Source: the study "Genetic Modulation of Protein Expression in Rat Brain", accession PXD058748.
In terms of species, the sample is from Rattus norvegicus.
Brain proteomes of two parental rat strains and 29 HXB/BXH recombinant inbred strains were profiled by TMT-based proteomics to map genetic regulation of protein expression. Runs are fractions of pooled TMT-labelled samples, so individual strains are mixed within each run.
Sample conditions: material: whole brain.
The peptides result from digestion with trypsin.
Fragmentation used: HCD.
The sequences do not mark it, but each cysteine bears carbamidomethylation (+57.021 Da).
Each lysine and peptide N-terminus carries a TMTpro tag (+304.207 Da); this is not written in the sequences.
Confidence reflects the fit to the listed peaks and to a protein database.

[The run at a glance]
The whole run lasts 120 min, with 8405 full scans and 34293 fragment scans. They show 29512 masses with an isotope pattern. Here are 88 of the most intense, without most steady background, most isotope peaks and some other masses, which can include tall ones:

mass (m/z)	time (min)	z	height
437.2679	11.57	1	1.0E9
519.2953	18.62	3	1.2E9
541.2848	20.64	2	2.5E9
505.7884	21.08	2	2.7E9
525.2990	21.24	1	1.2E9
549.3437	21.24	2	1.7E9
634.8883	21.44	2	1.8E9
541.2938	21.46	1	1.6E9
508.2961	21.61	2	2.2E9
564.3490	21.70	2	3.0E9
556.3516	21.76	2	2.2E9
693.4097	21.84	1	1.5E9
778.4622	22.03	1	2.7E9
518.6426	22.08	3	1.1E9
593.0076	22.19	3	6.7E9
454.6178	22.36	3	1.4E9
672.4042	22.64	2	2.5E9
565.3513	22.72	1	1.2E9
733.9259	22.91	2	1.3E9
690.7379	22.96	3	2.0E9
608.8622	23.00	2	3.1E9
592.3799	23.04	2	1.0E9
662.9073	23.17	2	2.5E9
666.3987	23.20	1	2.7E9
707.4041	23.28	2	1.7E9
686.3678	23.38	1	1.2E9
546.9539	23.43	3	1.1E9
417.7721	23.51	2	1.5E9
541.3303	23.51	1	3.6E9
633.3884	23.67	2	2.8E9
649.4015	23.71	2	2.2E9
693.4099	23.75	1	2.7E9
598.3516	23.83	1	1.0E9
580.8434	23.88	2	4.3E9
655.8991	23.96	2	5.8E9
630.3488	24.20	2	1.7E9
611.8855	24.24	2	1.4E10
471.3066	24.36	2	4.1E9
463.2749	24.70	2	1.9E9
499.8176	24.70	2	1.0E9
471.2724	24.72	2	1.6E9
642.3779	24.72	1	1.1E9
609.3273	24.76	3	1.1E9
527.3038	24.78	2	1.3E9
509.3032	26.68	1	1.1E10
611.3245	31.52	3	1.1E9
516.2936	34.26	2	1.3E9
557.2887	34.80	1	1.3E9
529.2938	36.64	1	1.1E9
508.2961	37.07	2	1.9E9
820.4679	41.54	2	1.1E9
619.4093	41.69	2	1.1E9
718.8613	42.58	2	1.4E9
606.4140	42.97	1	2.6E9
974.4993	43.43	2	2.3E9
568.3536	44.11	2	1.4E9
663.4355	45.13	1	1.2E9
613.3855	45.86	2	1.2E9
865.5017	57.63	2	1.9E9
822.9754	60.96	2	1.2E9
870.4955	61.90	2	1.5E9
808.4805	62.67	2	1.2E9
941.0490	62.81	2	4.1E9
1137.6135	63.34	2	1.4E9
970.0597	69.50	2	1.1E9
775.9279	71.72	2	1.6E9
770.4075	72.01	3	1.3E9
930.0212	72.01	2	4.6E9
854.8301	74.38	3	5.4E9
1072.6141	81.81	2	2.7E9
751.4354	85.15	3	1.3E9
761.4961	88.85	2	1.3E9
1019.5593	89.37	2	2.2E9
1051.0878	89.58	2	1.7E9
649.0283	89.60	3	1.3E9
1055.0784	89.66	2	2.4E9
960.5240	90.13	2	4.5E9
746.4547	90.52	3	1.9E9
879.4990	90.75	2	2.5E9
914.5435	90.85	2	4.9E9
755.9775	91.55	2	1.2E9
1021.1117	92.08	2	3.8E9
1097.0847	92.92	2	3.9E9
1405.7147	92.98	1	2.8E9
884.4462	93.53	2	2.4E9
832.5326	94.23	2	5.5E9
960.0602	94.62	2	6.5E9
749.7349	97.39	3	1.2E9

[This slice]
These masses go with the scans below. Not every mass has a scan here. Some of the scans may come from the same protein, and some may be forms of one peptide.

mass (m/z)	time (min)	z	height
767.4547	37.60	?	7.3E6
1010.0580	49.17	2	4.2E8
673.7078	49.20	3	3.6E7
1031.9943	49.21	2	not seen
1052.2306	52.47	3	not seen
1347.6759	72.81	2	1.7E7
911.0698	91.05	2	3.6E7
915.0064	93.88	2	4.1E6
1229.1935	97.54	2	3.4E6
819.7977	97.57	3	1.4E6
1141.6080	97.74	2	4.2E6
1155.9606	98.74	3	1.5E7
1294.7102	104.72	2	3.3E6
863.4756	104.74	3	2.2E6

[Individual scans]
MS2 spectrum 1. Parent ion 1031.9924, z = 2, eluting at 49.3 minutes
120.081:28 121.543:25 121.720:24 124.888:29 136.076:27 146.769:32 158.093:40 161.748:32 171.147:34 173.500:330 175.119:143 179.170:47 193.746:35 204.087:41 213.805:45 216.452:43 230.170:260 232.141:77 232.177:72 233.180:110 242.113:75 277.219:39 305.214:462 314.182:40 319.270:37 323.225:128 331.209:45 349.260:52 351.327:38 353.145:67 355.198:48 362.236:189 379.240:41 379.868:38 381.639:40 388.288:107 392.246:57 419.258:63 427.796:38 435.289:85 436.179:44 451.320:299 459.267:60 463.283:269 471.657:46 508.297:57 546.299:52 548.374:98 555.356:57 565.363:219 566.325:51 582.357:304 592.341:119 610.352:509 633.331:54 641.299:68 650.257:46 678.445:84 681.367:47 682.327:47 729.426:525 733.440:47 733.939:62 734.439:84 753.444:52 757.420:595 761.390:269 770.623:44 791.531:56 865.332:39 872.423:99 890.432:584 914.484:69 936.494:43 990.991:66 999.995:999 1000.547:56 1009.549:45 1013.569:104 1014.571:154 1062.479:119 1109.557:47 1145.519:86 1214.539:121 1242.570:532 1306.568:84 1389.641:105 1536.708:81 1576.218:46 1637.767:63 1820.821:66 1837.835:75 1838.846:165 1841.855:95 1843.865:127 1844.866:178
Ranking:
#1 GTFFPM(+15.99)GDEGASSQVGR: confident
Interpreted peaks: {"999.995": "parent-CH4SO^2", "757.420": "b4", "890.432": "y9", "1242.570": "y13-CH4SO", "729.426": "a4", "610.352": "b3", "305.214": "intact tag", "582.357": "a3", "463.283": "b2", "761.390": "y8", "362.236": "b1", "175.119": "y1", "1062.479": "y11", "592.341": "b3-H2O", "1389.641": "y14-CH4SO", "872.423": "y9-H2O", "1145.519": "y12-CH4SO", "435.289": "a2", "1306.568": "y13", "1536.708": "y15-CH4SO", "232.141": "y2", "459.267": "y4", "633.331": "y6", "546.299": "y5", "1109.557": "b8-CH4SO", "331.209": "y3", "158.093": "y1-NH3", "314.182": "y3-NH3", "120.081": "imm. F"}

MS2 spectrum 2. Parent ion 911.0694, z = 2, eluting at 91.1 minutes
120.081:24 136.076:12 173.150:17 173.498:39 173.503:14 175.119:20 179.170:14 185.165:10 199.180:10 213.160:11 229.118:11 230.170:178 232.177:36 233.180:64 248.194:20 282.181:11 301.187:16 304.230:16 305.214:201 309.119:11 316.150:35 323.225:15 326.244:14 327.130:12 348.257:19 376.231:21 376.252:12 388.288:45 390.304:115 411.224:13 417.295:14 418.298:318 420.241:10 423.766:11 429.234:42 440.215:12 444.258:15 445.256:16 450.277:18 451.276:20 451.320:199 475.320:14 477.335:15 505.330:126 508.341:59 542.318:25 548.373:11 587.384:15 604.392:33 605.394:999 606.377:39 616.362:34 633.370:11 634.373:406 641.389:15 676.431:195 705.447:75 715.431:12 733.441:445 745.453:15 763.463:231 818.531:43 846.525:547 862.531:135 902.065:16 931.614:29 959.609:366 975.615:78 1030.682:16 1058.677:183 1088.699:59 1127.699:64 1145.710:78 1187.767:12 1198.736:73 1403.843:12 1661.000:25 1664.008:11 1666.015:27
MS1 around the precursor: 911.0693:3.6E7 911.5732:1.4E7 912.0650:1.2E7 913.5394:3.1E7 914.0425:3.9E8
Ranking:
#1 LSEVLLVSAPGK: confident
Interpreted peaks: {"605.394": "y3", "846.525": "b5", "733.441": "b4", "634.373": "b3", "959.609": "b6", "418.298": "b1", "763.463": "y5", "305.214": "intact tag", "451.320": "y1", "676.431": "y4", "1058.677": "b7", "862.531": "y6", "505.330": "b2", "390.304": "a1", "1145.710": "b8", "975.615": "y7", "705.447": "a4", "1198.736": "b9-H2O", "1127.699": "b8-H2O", "508.341": "y2", "1088.699": "y8", "818.531": "a5", "429.234": "internal-SEVL", "606.377": "a3", "316.150": "internal-SEV", "616.362": "b3-H2O", "931.614": "a6", "902.065": "parent-H2O^2", "1030.682": "a7", "477.335": "a2", "745.453": "y5-H2O", "587.384": "y3-H2O", "326.244": "internal-VLL", "1403.843": "y11", "715.431": "b4-H2O", "1187.767": "y9", "213.160": "internal-VL", "229.118": "internal-EV", "185.165": "internal-VL-CO"}

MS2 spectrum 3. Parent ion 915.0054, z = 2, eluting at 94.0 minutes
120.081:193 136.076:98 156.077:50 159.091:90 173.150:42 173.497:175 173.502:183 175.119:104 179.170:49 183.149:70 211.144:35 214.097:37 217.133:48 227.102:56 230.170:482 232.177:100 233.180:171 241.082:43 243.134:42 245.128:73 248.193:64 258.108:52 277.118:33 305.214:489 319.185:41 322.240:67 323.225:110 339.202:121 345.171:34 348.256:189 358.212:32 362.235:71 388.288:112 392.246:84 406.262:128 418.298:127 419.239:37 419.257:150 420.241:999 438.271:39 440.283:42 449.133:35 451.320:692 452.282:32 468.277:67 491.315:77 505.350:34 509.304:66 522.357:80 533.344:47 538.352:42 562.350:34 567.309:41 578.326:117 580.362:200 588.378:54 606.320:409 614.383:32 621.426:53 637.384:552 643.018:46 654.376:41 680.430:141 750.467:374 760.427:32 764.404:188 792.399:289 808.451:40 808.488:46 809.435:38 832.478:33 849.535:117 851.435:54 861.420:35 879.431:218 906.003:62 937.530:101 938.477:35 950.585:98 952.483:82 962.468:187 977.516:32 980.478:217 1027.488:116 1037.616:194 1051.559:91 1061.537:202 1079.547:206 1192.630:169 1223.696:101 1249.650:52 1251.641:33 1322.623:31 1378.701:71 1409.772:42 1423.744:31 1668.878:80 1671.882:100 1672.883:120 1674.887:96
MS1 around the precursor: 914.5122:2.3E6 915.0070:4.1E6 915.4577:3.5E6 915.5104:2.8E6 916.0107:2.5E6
Ranking:
#1 DWWSTVLGEK: confident
Interpreted peaks: {"420.241": "b1", "451.320": "y1", "637.384": "y3", "305.214": "intact tag", "606.320": "b2", "750.467": "y4", "792.399": "b3", "879.431": "b4", "980.478": "b5", "1079.547": "b6", "1061.537": "b6-H2O", "580.362": "y2", "1037.616": "y7", "764.404": "a3", "962.468": "b5-H2O", "1192.630": "b7", "849.535": "y5", "578.326": "a2", "1223.696": "y8", "950.585": "y6", "1051.559": "a6", "159.091": "imm. W", "392.246": "a1", "952.483": "a5", "1378.701": "b9", "906.003": "parent-H2O^2", "851.435": "a4", "1249.650": "b8", "1409.772": "y9", "861.420": "b4-H2O", "562.350": "y2-H2O"}

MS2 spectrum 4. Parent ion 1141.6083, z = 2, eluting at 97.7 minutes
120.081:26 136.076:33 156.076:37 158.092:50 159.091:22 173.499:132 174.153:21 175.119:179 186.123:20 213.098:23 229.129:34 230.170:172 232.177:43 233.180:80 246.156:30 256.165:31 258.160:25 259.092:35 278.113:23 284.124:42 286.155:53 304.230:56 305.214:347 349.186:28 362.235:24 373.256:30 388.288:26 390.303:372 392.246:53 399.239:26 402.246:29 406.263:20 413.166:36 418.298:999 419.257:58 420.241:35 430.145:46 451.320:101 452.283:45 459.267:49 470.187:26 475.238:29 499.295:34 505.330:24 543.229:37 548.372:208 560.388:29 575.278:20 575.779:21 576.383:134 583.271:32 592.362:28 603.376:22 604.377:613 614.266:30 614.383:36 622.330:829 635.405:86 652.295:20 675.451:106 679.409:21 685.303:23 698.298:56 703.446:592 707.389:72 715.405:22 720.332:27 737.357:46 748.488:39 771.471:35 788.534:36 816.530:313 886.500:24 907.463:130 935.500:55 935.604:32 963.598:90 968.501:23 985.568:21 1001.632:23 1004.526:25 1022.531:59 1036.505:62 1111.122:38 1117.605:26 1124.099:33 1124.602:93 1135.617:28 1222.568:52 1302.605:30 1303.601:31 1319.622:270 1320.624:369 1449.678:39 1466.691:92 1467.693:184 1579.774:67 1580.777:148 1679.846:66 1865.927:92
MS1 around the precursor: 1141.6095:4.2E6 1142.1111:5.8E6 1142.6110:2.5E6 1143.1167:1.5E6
Ranking:
#1 LWVIFPGEEGLDYGGVAR: confident
Interpreted peaks: {"418.298": "b1", "622.330": "y6", "604.377": "b2", "703.446": "b3", "390.303": "a1", "1320.624": "y13 isotope", "305.214": "intact tag", "816.530": "b4", "1319.622": "y13", "175.119": "y1", "576.383": "a2", "907.463": "y9", "675.451": "a3", "1466.691": "y14", "963.598": "b5", "1579.774": "y15", "1036.505": "y10", "286.155": "internal-WV", "1222.568": "y12", "158.092": "y1-NH3", "459.267": "y5", "737.357": "y7", "284.124": "internal-PGE", "788.534": "a4", "413.166": "internal-PGEE", "259.092": "internal-EE", "229.129": "y2-NH3", "136.076": "imm. Y", "583.271": "y11^2", "935.604": "a5", "1303.601": "y13-NH3 isotope", "246.156": "y2", "1302.605": "y13-NH3", "402.246": "y4", "720.332": "y7-NH3", "120.081": "imm. F", "399.239": "internal-WVI", "470.187": "internal-PGEEG", "258.160": "internal-WV-CO", "278.113": "internal-YGG", "159.091": "imm. W"}

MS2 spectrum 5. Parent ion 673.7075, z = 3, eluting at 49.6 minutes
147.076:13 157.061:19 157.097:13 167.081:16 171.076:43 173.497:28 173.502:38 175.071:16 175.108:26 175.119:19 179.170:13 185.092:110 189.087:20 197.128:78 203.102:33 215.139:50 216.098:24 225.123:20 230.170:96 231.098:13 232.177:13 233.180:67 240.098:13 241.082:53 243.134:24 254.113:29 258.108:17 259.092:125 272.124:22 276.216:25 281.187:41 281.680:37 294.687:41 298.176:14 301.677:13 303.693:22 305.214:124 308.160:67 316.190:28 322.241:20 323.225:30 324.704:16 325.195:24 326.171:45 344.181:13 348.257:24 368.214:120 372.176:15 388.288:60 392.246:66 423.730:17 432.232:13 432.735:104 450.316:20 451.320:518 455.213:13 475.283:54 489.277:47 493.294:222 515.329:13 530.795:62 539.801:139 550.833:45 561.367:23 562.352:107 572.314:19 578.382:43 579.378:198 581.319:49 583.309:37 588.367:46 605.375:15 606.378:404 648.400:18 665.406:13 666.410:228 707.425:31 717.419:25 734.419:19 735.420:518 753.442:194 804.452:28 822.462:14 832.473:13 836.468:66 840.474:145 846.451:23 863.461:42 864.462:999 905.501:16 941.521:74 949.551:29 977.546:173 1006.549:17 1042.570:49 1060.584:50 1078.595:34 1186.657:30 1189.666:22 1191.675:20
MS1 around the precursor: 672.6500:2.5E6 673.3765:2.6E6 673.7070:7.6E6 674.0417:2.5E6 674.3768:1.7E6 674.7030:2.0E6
Ranking:
#1 STIEEITTSSSQK: confident
Interpreted peaks: {"864.462": "b5", "735.420": "b4", "451.320": "y1", "606.378": "b3", "666.410": "y3", "493.294": "b2", "579.378": "y2", "753.442": "y4", "977.546": "b6", "840.474": "y5", "259.092": "internal-EE", "305.214": "intact tag", "185.092": "internal-TT-H2O", "562.352": "y2-NH3", "197.128": "internal-TI-H2O", "941.521": "y6", "836.468": "a5", "392.246": "b1", "475.283": "b2-H2O", "241.082": "internal-EE-H2O", "215.139": "internal-TI", "1060.584": "b7-H2O", "1042.570": "y7", "588.367": "b3-H2O", "326.171": "internal-TIE-H2O", "578.382": "a3", "171.076": "internal-TS-H2O", "281.680": "y2-NH3^2", "1078.595": "b7", "203.102": "internal-TT", "707.425": "a4", "949.551": "a6", "175.108": "internal-TT-CO", "243.134": "internal-IE", "216.098": "internal-SQ", "325.195": "y3-NH3^2", "846.451": "b5-H2O", "561.367": "y2-H2O", "225.123": "internal-IE-H2O", "189.087": "internal-TS", "157.061": "internal-SS-H2O", "648.400": "y3-H2O", "324.704": "y3-H2O^2", "175.071": "internal-SS", "372.176": "internal-IEE", "822.462": "y5-H2O", "344.181": "internal-TIE", "147.076": "internal-SS-CO", "231.098": "internal-EE-CO"}

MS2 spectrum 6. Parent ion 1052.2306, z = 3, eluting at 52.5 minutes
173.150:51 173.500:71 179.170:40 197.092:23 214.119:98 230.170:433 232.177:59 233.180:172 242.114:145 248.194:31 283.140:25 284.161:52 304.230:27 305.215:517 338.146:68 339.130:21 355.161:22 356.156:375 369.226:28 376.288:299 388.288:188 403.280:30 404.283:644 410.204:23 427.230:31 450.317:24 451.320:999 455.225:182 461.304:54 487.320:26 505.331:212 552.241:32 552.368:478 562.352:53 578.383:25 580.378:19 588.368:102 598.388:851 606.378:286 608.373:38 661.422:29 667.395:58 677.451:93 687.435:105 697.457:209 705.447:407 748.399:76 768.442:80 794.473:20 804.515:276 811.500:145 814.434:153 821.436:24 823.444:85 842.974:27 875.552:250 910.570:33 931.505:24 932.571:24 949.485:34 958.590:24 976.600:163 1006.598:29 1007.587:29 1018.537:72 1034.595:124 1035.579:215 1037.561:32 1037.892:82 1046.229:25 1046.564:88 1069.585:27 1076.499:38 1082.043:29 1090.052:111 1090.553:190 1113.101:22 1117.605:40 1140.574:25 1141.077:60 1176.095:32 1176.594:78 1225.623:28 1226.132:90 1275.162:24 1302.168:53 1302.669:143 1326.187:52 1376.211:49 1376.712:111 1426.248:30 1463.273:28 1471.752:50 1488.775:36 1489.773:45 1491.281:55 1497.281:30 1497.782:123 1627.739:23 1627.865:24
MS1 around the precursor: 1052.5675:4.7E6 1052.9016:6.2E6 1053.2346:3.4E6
Ranking:
#1 VTTVVATPGQGPDRPQEVSYTDTK: confident
Interpreted peaks: {"451.320": "y1", "404.283": "b1", "305.215": "intact tag", "552.368": "y2", "705.447": "b4", "376.288": "a1", "606.378": "b3", "804.515": "b5", "875.552": "b6", "505.331": "b2", "1090.553": "y17^2 isotope", "976.600": "b7", "814.434": "y11^2", "1302.669": "b22^2 isotope", "1090.052": "y17^2", "1376.712": "y23^2 isotope", "687.435": "b4-H2O", "588.368": "b3-H2O", "677.451": "a4", "1046.564": "parent-NH3^3", "768.442": "y4", "1176.594": "y19^2 isotope", "1018.537": "y6", "1141.077": "y18^2 isotope", "667.395": "y3", "1302.168": "b22^2", "1471.752": "y10", "1376.211": "y23^2", "1117.605": "y7", "552.241": "internal-PGQGPD", "1176.095": "y19^2", "1225.623": "y20^2", "487.320": "b2-H2O", "1140.574": "y18^2", "578.383": "a3", "1046.229": "parent-H2O^3", "283.140": "internal-PGQ", "1275.162": "y21^2", "1627.865": "y11", "931.505": "y5", "958.590": "b7-H2O", "355.161": "internal-PQE"}

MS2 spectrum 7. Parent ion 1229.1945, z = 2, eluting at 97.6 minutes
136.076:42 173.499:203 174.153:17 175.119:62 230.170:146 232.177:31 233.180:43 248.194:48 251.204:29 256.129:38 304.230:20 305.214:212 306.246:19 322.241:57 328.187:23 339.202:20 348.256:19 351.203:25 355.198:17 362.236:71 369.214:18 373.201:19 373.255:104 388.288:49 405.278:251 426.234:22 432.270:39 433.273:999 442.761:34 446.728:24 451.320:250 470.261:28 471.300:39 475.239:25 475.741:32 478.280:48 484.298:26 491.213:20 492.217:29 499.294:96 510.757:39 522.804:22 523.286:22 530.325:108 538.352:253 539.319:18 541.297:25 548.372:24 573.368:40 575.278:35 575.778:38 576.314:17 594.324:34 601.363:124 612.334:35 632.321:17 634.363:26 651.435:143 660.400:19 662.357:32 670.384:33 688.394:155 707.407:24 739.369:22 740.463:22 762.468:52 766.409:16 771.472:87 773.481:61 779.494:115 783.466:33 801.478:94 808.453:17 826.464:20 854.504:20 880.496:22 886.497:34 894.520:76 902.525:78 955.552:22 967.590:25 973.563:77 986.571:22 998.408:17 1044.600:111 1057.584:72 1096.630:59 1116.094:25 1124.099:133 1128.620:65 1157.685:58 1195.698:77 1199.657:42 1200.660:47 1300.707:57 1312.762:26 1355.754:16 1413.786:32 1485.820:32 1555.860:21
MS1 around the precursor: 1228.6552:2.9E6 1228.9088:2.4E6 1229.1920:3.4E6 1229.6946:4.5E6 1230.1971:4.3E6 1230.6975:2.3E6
Ranking:
#1 QPASLTAALTAAYDQLSK: confident
Interpreted peaks: {"433.273": "b1", "538.352": "y2", "405.278": "a1", "451.320": "y1", "305.214": "intact tag", "688.394": "b4", "651.435": "y3", "601.363": "b3", "779.494": "y4", "1044.600": "b8", "530.325": "b2", "801.478": "b5", "902.525": "b6", "973.563": "b7", "894.520": "y5", "1057.584": "y6", "1128.620": "y7", "773.481": "a5", "1157.685": "b9", "1300.707": "y9", "762.468": "y4-NH3", "1200.660": "y8 isotope", "136.076": "imm. Y", "1199.657": "y8", "573.368": "a3", "256.129": "internal-PAS", "783.466": "b5-H2O", "670.384": "b4-H2O", "1413.786": "y10", "470.261": "internal-PASLT", "541.297": "internal-PASLTA", "955.552": "b7-H2O", "1555.860": "y12", "660.400": "a4", "369.214": "internal-PASL"}

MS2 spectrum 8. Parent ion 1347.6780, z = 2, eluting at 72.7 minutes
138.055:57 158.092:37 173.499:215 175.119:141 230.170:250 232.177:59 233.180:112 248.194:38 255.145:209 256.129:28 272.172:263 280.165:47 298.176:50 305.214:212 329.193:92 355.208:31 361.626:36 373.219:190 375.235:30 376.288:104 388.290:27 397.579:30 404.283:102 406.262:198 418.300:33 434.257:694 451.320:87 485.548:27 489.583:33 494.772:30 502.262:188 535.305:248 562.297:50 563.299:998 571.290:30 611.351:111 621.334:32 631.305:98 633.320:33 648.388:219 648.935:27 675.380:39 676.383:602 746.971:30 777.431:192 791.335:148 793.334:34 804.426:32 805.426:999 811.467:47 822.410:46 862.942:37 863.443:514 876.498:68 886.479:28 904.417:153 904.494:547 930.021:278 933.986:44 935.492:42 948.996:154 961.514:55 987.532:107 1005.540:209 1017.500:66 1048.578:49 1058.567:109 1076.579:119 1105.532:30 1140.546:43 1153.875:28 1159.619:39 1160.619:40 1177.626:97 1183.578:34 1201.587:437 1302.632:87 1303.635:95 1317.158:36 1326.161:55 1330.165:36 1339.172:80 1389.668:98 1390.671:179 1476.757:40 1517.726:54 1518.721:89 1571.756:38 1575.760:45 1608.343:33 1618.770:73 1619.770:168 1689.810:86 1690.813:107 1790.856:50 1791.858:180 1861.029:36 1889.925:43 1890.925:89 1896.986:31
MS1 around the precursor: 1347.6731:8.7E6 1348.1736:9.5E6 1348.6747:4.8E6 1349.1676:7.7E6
Ranking:
#1 EEIEVTATQSTPSLLCEETPR: confident
Interpreted peaks: {"805.426": "b4", "563.299": "b2", "434.257": "b1", "676.383": "b3", "904.494": "b5", "1201.587": "y10", "272.172": "y2", "535.305": "a2", "648.388": "a3", "305.214": "intact tag", "255.145": "y2-NH3", "1005.540": "b6", "406.262": "a1", "777.431": "a4", "373.219": "y3", "502.262": "y4", "904.417": "y7", "791.335": "y6", "175.119": "y1", "1076.579": "b7", "1058.567": "b7-H2O", "1690.813": "y15 isotope", "987.532": "b6-H2O", "631.305": "y5", "1389.668": "y12", "1177.626": "b8", "1303.635": "y11 isotope", "1890.925": "y17 isotope", "1518.721": "y13 isotope", "1302.632": "y11", "1689.810": "y15", "1339.172": "parent-NH3^2", "1618.770": "y14", "876.498": "a5", "1017.500": "y8", "1517.726": "y13", "1790.856": "y16", "298.176": "internal-PSL", "1048.578": "a7", "280.165": "internal-PSL-H2O", "1889.925": "y17", "1160.619": "b8-H2O isotope", "1159.619": "b8-H2O", "158.092": "y1-NH3", "1183.578": "y10-H2O", "355.208": "y3-H2O", "571.290": "internal-PSLLC", "886.479": "b5-H2O"}

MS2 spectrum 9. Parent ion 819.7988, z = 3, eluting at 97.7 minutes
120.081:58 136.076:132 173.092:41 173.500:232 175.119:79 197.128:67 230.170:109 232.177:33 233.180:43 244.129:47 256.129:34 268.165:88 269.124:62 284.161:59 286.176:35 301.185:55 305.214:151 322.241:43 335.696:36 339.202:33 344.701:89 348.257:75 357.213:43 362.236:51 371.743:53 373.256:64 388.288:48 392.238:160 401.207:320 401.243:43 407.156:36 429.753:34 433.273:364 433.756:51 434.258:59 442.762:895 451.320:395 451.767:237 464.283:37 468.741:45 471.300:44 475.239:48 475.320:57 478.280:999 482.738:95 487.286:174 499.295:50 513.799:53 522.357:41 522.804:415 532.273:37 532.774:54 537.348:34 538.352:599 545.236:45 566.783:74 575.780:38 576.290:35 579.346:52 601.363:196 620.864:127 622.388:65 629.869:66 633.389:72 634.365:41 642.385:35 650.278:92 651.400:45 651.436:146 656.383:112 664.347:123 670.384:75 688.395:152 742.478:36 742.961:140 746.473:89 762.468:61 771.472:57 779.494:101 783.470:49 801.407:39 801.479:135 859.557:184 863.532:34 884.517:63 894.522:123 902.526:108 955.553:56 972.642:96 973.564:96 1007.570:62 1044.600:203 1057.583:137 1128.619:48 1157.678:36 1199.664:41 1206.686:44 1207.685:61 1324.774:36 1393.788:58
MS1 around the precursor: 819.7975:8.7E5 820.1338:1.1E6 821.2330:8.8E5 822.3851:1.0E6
Same neutral mass as scan 7, in a different charge state and at about the same time. The peaks in common include scan 7's y1, y2, y3, y4, y5, y6, y7 and y8.
Ranking:
#1 QPASLTAALTAAYDQLSK: confident
Interpreted peaks: {"538.352": "y2", "451.320": "y1", "433.273": "b1", "1044.600": "b8", "601.363": "b3", "688.395": "b4", "305.214": "intact tag", "651.436": "y3", "1057.583": "y6", "801.479": "b5", "136.076": "imm. Y", "894.522": "y5", "902.526": "b6", "779.494": "y4", "973.564": "b7", "268.165": "internal-LTA-H2O", "670.384": "b4-H2O", "884.517": "b6-H2O", "762.468": "y4-NH3", "955.553": "b7-H2O", "783.470": "b5-H2O", "1128.619": "y7", "244.129": "internal-TAA", "357.213": "internal-LTAA", "1199.664": "y8", "1157.678": "b9", "407.156": "internal-YDQ", "286.176": "internal-LTA", "256.129": "internal-PAS"}

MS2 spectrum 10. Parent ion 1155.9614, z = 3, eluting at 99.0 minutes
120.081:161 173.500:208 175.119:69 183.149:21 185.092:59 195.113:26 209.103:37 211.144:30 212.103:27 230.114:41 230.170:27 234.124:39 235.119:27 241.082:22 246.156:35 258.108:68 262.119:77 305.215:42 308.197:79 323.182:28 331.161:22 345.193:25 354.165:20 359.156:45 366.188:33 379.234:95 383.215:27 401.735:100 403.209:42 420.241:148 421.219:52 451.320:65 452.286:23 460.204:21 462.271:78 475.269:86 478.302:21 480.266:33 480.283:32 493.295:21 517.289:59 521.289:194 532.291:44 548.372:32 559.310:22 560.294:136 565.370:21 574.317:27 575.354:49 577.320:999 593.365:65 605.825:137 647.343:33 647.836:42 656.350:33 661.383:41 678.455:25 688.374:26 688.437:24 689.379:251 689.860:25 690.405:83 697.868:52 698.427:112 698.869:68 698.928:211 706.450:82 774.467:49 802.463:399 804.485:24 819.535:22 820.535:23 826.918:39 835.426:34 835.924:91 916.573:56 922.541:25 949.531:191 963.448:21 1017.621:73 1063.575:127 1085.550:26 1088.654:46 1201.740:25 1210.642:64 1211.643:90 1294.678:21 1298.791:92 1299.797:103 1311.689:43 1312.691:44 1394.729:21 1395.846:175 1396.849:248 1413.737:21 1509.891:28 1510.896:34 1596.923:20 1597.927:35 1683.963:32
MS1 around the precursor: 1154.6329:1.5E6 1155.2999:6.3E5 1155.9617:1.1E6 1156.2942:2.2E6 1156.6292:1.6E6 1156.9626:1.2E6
Ranking:
#1 DTPALFNFTTQELSSNPPLATILIPPHAR: confident
Interpreted peaks: {"577.320": "y5", "802.463": "b5", "689.379": "b4", "1396.849": "y13 isotope", "521.289": "b2", "949.531": "b6", "1395.846": "y13", "120.081": "imm. F", "420.241": "b1", "560.294": "y5-NH3", "1063.575": "b7", "698.427": "y13^2", "1299.797": "y12 isotope", "379.234": "internal-PPLA", "1298.791": "y12", "1211.643": "b8 isotope", "690.405": "y6", "308.197": "internal-PPL", "262.119": "internal-FN", "1017.621": "y9", "175.119": "y1", "258.108": "internal-QE", "593.365": "internal-PPLATI", "1210.642": "b8", "916.573": "y8", "774.467": "a5", "1088.654": "y10", "359.156": "internal-TQE", "1312.691": "b9 isotope", "1311.689": "b9", "305.215": "intact tag", "403.209": "internal-PPHA", "230.114": "internal-TQ", "661.383": "a4", "234.124": "internal-FN-CO", "209.103": "internal-HA", "246.156": "y2", "1597.927": "y15 isotope", "1510.896": "y14 isotope", "480.266": "y4", "366.188": "y3-NH3", "480.283": "internal-PPLAT", "1683.963": "y16", "211.144": "internal-PL", "1509.891": "y14", "383.215": "y3", "235.119": "internal-PH", "212.103": "internal-NP", "195.113": "internal-PP", "1201.740": "y11", "331.161": "internal-TTQ", "183.149": "internal-PL-CO", "493.295": "a2", "460.204": "internal-TTQE", "1394.729": "b10-H2O", "1596.923": "y15"}

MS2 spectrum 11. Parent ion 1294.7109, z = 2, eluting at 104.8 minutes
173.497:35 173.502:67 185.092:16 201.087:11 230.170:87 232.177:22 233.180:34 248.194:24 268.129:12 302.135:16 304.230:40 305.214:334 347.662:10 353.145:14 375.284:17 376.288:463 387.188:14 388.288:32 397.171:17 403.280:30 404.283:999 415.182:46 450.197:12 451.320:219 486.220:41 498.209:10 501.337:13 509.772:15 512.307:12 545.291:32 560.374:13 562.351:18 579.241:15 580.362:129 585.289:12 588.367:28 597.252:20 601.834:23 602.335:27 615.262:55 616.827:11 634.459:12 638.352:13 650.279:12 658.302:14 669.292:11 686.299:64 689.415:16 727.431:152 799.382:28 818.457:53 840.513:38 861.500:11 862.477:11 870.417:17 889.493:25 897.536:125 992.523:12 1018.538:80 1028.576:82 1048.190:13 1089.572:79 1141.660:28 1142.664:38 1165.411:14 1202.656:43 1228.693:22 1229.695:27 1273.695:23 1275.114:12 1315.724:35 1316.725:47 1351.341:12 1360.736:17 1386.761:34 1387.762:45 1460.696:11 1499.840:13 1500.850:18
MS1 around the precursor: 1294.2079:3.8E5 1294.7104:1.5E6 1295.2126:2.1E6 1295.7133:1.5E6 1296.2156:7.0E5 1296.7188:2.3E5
Ranking:
#1 VPSTEAEALASSLMGLFEK: confident
Interpreted peaks: {"404.283": "b1", "376.288": "a1", "305.214": "intact tag", "451.320": "y1", "727.431": "y3", "580.362": "y2", "897.536": "y5", "1028.576": "y6", "1018.538": "b7", "1089.572": "b8", "615.262": "internal-PSTEAE", "818.457": "b5", "1316.725": "y9 isotope", "415.182": "internal-PSTE", "1387.762": "y10 isotope", "1202.656": "b9", "486.220": "internal-PSTEA", "1142.664": "y7 isotope", "840.513": "y4", "1315.724": "y9", "1386.761": "y10", "1141.660": "y7", "588.367": "b3", "1229.695": "y8 isotope", "889.493": "b6", "1273.695": "b10", "1228.693": "y8", "562.351": "y2-H2O", "1500.850": "y11 isotope", "1360.736": "b11", "185.092": "internal-PS", "302.135": "internal-TEA", "689.415": "b4", "501.337": "b2", "560.374": "a3", "1499.840": "y11", "992.523": "y16-NH3^2", "861.500": "a6", "201.087": "internal-EA"}

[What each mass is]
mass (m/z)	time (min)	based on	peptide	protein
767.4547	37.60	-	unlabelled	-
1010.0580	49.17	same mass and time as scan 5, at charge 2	STIEEITTSSSQK	Ina
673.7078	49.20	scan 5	STIEEITTSSSQK	Ina
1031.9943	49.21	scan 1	GTFFPM(+15.99)GDEGASSQVGR	Hdac6
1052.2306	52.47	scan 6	VTTVVATPGQGPDRPQEVSYTDTK	Gsk3b
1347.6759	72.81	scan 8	EEIEVTATQSTPSLLCEETPR	Map4
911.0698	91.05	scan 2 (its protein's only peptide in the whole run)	LSEVLLVSAPGK	Mvk (rests on one peptide)
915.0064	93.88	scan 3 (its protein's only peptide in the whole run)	DWWSTVLGEK	Bbs9 (rests on one peptide)
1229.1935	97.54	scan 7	QPASLTAALTAAYDQLSK	Map4
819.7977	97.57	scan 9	QPASLTAALTAAYDQLSK	Map4
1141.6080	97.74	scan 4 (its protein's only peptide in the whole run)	LWVIFPGEEGLDYGGVAR	Itch (rests on one peptide)
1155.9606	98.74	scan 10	DTPALFNFTTQELSSNPPLATILIPPHAR	Gsk3b
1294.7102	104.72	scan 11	VPSTEAEALASSLMGLFEK	Gdi2
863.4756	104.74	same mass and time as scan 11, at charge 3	VPSTEAEALASSLMGLFEK	Gdi2

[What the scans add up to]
- Scans 6 and 10: 2 peptides of Glycogen synthase kinase-3 beta (Gsk3b, P18266). These scans cover residues 37-60 and 355-383 of its 420 residues.
- Scans 7, 8 and 9: 2 peptides of Microtubule-associated protein (Map4, A0A8I5ZRQ1). These scans cover residues 7-24 and 469-489 of its 904 residues.